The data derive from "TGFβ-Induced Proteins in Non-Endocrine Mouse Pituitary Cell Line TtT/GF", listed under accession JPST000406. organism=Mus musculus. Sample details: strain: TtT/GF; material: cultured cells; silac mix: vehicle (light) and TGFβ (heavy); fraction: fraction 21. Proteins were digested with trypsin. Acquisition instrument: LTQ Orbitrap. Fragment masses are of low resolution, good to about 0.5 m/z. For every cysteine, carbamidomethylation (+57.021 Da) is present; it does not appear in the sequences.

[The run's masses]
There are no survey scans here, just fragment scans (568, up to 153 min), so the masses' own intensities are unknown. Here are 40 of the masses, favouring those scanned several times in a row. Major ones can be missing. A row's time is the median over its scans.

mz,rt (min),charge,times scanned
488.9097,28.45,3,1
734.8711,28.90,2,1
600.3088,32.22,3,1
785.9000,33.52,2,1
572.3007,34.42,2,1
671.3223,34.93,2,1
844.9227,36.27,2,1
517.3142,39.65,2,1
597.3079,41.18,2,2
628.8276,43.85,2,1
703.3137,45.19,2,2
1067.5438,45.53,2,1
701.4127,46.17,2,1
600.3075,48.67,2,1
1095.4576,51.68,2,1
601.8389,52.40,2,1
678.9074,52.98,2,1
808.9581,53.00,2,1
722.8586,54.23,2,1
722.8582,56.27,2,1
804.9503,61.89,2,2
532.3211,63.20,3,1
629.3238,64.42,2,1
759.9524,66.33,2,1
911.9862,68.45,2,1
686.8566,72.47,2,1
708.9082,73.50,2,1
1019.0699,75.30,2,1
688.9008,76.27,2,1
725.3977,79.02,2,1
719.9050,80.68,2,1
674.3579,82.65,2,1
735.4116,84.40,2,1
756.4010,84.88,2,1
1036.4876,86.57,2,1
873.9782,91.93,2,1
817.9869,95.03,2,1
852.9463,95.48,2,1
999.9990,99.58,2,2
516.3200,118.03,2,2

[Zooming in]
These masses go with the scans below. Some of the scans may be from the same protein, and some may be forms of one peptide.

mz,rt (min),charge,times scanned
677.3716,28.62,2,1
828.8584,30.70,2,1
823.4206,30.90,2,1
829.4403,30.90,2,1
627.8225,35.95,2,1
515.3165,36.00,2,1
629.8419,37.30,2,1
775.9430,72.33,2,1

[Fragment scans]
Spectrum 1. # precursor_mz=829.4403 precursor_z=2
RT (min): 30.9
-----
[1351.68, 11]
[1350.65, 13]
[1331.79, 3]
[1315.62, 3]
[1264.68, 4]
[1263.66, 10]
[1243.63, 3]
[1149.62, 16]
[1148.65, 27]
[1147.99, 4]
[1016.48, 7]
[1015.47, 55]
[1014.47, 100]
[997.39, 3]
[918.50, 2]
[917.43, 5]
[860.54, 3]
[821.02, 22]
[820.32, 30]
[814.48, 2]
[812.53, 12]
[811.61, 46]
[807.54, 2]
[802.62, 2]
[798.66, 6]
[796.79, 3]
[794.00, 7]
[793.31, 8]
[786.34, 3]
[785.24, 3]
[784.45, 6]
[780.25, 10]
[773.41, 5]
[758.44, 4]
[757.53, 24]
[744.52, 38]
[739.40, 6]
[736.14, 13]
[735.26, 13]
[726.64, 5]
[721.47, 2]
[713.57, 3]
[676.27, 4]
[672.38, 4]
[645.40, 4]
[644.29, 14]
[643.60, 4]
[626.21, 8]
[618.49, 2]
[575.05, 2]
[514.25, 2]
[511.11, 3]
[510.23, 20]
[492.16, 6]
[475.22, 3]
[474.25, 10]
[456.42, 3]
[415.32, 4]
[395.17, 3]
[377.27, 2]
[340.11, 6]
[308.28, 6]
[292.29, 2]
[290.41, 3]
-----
Top hit: VAHSDK(+6)PGSTSAVSFR(+6)
Confidence: 99%
From: Vesicle-associated membrane protein-associated protein A (Vapa, Q9WV55)
Labelled peaks:
415.32 y3 +SFR(+6)
514.25 y4 +V
672.38 y6 +SA
773.41 y7 +T
860.54 y8 +S
917.43 y9 +G
1014.47 y10 +P
1148.65 y11 +K(+6)
1263.66 y12 +D
1350.65 y13 +S
744.52 y14^2+ +H
308.28 b3 +VAH
395.17 b4 +S
510.23 b5 +D
644.29 b6 +K(+6)
1243.63 b13
997.39 y10-NH3
735.26 y14-H2O^2+
377.27 b4-H2O
492.16 b5-H2O
780.25 y15^2+ or b8-H2O
820.32 p-H2O^2+
511.11 b5 isotope
645.40 b6 isotope
918.50 y9 isotope
1015.47 y10 isotope
1149.62 y11 isotope
1264.68 y12 isotope
1351.68 y13 isotope

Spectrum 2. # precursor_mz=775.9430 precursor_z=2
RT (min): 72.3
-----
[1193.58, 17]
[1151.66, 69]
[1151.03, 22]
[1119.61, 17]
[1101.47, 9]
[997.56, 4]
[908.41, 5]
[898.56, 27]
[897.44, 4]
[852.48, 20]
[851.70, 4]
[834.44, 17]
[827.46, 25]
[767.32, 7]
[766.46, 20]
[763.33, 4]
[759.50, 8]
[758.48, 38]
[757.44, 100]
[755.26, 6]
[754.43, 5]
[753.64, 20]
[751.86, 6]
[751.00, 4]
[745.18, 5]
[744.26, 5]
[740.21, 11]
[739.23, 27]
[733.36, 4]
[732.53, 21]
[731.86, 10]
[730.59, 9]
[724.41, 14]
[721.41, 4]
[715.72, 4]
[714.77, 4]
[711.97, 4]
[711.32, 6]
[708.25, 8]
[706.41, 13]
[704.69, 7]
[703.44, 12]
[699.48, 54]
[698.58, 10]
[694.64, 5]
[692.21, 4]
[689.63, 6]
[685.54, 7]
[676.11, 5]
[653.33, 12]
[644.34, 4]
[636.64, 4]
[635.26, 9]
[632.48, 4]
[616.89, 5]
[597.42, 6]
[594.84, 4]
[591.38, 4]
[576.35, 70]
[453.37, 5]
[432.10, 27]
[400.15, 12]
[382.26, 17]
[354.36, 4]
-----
Top hit: GATGLPGVAGAPGLPGPR(+6)
Confidence: 90%
From: Collagen alpha-2(I) chain (Col1a2, Q01149)
Labelled peaks:
699.48 y7
827.46 y9 +GA
898.56 y10 +A
997.56 y11 +V
1151.66 y13 +PG
576.35 y13^2+
711.97 y16^2+ +TGL
400.15 b5
653.33 b8 +PGV
724.41 b9 +A
852.48 b11 +GA
1119.61 b14 +PGL
382.26 b5-H2O
635.26 b8-H2O
706.41 b9-H2O
763.33 b10-H2O
834.44 b11-H2O

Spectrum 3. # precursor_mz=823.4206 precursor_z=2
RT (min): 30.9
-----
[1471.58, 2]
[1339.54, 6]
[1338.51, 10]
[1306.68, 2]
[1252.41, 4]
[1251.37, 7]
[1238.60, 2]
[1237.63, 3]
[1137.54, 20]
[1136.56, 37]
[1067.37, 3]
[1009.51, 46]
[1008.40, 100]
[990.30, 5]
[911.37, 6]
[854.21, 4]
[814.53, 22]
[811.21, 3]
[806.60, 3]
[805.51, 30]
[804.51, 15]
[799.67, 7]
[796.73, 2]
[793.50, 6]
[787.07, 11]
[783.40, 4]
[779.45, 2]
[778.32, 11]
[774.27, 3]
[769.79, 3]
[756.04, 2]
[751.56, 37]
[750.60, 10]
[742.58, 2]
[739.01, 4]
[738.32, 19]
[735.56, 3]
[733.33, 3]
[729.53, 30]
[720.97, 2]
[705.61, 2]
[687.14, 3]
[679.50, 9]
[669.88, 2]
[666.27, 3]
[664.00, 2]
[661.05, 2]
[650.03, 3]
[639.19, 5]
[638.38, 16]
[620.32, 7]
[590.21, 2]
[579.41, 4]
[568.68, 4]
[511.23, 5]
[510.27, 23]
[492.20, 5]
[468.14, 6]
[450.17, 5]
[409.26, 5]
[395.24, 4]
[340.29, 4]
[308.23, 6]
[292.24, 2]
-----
Compared with scan 1, this peptide measures about 12.04 Da lighter. Shared peaks include that scan's b3, b4 and b5. Moved by the same mass, divided by the ion's charge: scan 1's y11 to 1136.56, y13 to 1338.51, y14^2+ to 738.32.
Top hit: VAHSDKPGSTSAVSFR
Confidence: 99%
From: Vesicle-associated membrane protein-associated protein A (Vapa, Q9WV55)
Labelled peaks:
409.26 y3 +SFR
579.41 y5 +AV
666.27 y6 +S
911.37 y9 +GST
1008.40 y10 +P
1136.56 y11 +K
1338.51 y13 +SD
669.88 y13^2+
738.32 y14^2+ +H
308.23 b3 +VAH
395.24 b4 +S
510.27 b5 +D
638.38 b6 +K
1067.37 b11
1237.63 b13 +AV
1471.58 b15 +SF
990.30 y10-H2O
729.53 y14-H2O^2+
492.20 b5-H2O
620.32 b6-H2O
1306.68 b14-H2O
814.53 p-H2O^2+
511.23 b5 isotope
639.19 b6 isotope
1009.51 y10 isotope
1137.54 y11 isotope
1238.60 b13 isotope
1339.54 y13 isotope

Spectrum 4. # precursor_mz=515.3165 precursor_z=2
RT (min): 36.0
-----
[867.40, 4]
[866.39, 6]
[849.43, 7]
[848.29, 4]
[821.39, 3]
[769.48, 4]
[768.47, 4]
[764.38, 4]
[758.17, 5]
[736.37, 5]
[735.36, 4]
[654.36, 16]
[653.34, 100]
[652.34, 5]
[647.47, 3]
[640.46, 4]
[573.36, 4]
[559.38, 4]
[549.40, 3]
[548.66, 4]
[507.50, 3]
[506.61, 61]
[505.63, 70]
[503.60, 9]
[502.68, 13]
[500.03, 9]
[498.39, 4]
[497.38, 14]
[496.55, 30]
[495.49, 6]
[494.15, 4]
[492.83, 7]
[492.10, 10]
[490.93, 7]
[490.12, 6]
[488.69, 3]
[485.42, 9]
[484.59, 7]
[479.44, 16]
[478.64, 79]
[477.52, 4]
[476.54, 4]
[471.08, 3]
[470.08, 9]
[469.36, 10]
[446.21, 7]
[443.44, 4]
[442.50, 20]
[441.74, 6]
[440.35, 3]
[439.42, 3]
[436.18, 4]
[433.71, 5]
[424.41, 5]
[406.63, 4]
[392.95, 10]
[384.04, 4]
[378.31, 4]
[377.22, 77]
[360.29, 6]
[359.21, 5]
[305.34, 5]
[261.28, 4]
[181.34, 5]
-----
Top hit: R(+6)VDPVYIR(+6)
Confidence: 99%
From: Acetyl-CoA carboxylase 1 (Acaca, Q5SWU9)
Labelled peaks:
653.34 y5
768.47 y6 +D
377.22 b3 +R(+6)VD
573.36 b5 +PV
736.37 b6 +Y
359.21 b3-H2O
378.31 b3 isotope
654.36 y5 isotope

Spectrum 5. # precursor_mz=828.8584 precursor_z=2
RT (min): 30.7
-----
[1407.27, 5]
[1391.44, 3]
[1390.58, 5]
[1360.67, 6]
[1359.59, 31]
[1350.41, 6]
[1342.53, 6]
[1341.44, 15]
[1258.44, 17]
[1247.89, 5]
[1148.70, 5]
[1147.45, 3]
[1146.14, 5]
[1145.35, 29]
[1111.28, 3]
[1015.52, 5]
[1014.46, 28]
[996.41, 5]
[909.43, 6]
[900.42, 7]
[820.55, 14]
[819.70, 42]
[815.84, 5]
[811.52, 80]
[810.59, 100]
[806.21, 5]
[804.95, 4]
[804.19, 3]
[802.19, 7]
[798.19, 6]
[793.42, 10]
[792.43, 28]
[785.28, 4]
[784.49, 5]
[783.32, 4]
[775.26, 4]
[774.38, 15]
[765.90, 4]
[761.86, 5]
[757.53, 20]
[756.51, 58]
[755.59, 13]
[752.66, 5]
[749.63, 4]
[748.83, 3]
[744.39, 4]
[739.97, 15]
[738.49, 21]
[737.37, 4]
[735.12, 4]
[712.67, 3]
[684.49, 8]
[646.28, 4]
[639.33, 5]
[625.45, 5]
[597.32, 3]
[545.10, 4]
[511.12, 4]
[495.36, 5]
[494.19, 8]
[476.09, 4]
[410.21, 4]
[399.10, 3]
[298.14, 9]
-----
Top hit: CHTIMNCTQTCPK(+6)
Confidence: 99%
From: Succinate dehydrogenase [ubiquinone] iron-sulfur subunit, mitochondrial (Sdhb, Q9CQA3)
Labelled peaks:
410.21 y3 +CPK(+6)
511.12 y4 +T
639.33 y5 +Q
1014.46 y8 +NCT
1145.35 y9 +M
1258.44 y10 +I
1359.59 y11 +T
748.83 y12^2+ +H
298.14 b2 +CH
399.10 b3 +T
996.41 y8-H2O
625.45 b5-H2O
1390.58 b11-NH3
819.70 p-H2O^2+
1015.52 y8 isotope
1360.67 y11 isotope
1391.44 b11-NH3 isotope

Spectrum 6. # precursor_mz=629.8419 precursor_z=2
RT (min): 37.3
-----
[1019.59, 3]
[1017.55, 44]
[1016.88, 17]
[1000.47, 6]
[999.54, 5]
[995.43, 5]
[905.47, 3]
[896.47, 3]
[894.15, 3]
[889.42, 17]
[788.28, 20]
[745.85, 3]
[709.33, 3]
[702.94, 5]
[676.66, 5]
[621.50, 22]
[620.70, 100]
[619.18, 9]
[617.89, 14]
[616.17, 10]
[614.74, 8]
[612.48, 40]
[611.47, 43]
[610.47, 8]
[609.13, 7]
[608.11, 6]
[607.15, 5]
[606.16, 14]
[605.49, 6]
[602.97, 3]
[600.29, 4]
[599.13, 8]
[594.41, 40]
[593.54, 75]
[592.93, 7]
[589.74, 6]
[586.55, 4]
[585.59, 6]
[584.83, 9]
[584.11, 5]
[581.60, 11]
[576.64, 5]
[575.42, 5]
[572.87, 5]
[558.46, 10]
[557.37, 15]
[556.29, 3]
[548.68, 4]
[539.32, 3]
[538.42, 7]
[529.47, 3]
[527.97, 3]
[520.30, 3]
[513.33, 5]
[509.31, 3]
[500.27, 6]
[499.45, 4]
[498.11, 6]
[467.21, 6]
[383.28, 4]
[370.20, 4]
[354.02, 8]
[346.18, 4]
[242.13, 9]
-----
Top hit: LQQTYSALNSK(+6)
Confidence: 99%
From: Ras GTPase-activating-like protein IQGAP1 (Iqgap1, Q9JKF1)
Labelled peaks:
354.02 y3 +NSK(+6)
467.21 y4 +L
538.42 y5 +A
788.28 y7 +YS
889.42 y8 +T
1017.55 y9 +Q
242.13 b2 +LQ
370.20 b3 +Q
905.47 b8
1019.59 b9 +N
520.30 y5-H2O
999.54 y9-H2O
1000.47 y9-NH3
616.17 b5-H2O
620.70 p-H2O^2+
539.32 y5 isotope

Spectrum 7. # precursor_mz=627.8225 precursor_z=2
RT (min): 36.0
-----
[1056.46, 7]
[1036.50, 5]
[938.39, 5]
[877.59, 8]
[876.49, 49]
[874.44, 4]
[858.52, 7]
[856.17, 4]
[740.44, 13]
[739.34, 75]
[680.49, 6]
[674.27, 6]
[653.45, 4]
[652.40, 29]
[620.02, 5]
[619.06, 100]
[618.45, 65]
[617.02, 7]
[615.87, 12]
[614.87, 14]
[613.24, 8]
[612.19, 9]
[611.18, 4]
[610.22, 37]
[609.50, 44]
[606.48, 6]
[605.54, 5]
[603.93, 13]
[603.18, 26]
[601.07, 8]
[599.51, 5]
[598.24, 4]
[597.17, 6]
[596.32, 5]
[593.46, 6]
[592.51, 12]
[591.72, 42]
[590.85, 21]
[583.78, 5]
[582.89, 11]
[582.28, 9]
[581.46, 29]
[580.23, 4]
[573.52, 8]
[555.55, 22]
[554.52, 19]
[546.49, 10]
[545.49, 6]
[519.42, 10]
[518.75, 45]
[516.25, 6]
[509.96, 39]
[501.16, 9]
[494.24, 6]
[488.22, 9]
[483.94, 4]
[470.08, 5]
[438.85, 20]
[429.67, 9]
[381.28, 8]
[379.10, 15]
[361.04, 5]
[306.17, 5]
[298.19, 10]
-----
Top hit: FACHSASLTVR(+6)
Confidence: 99%
From: Non-POU domain-containing octamer-binding protein (Nono, Q99K48)
Labelled peaks:
381.28 y3 +TVR(+6)
494.24 y4 +L
581.46 y5 +S
652.40 y6 +A
739.34 y7 +S
876.49 y8 +H
438.85 y8^2+
1036.50 y9 +C
518.75 y9^2+
554.52 y10^2+ +A
379.10 b3 +FAC
516.25 b4 +H
603.18 b5 +S
674.27 b6 +A
874.44 b8 +SL
858.52 y8-H2O
361.04 b3-H2O
1056.46 b10-H2O
488.22 a4
619.06 p-H2O^2+
582.28 y5 isotope
653.45 y6 isotope
740.44 y7 isotope
877.59 y8 isotope

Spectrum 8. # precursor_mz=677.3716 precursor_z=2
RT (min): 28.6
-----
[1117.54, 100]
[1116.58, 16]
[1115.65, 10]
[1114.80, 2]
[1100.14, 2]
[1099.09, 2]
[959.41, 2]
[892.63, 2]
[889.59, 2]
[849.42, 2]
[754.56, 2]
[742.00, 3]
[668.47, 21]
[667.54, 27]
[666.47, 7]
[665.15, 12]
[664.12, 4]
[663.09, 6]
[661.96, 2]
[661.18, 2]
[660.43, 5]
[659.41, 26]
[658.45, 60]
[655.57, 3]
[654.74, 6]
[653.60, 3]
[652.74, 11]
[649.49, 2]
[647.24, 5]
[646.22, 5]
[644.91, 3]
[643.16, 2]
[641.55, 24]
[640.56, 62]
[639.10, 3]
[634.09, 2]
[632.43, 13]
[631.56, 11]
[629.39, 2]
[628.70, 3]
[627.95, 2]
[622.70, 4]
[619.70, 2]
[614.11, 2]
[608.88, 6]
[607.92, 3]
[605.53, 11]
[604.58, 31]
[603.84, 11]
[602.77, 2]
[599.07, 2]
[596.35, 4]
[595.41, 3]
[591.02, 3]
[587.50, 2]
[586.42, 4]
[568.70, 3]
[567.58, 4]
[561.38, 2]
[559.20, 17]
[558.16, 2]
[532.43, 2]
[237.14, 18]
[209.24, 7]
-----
Top hit: HVPGGGNVQIQNK(+6)
Confidence: 30%
From: Microtubule-associated protein 4 (Map4, P27546), if the peptide is right
Labelled peaks:
1117.54 y11
559.20 y11^2+
608.88 y12^2+ +V
237.14 b2 +HV
889.59 y8-NH3
209.24 a2

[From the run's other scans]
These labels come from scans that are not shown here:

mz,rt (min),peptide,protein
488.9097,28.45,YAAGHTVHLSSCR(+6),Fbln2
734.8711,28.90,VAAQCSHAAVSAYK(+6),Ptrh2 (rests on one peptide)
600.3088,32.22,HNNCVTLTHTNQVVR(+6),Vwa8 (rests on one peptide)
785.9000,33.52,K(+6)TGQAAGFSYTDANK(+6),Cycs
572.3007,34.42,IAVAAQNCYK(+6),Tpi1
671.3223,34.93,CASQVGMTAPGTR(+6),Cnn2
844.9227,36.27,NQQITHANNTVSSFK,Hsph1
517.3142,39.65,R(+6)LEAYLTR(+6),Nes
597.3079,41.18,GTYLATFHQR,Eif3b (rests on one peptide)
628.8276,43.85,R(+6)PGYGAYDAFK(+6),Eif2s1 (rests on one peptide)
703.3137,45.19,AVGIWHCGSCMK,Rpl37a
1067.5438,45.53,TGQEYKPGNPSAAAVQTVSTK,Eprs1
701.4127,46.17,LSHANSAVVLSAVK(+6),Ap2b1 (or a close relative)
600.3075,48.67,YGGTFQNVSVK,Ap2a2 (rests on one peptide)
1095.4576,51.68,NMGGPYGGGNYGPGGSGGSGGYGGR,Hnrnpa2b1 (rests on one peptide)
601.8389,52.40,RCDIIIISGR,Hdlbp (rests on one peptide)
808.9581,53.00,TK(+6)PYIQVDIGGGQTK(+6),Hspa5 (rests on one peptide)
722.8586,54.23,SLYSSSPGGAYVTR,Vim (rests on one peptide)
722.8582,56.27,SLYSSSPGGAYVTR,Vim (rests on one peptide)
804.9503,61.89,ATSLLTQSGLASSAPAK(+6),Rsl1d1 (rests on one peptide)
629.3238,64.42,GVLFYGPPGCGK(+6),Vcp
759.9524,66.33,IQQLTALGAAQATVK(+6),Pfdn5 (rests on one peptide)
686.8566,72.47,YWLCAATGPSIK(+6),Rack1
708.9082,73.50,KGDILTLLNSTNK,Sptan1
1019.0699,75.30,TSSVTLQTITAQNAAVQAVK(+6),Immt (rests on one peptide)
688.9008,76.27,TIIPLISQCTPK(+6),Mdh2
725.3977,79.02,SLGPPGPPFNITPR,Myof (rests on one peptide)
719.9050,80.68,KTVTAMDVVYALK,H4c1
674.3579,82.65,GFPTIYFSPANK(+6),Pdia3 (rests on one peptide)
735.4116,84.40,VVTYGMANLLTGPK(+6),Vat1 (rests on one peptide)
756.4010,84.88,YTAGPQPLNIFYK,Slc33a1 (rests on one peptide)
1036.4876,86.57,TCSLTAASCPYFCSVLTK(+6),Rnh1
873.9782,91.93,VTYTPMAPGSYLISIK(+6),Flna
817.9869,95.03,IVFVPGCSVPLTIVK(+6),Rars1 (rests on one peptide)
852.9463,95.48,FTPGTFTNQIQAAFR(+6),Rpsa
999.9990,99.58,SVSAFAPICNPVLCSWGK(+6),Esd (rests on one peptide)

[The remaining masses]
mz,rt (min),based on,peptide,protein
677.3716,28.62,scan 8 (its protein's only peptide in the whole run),HVPGGGNVQIQNK(+6) (only a guess),"Map4, if the peptide is right (rests on one peptide)"
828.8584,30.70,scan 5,CHTIMNCTQTCPK(+6),Sdhb
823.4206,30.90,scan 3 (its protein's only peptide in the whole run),VAHSDKPGSTSAVSFR,Vapa (rests on one peptide)
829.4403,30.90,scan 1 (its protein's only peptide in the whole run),VAHSDK(+6)PGSTSAVSFR(+6),Vapa (rests on one peptide)
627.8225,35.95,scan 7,FACHSASLTVR(+6),Nono
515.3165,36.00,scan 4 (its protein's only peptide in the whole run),R(+6)VDPVYIR(+6),Acaca (rests on one peptide)
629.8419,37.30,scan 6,LQQTYSALNSK(+6),Iqgap1
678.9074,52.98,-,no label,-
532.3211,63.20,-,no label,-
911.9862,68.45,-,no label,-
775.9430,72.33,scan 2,GATGLPGVAGAPGLPGPR(+6),Col1a2
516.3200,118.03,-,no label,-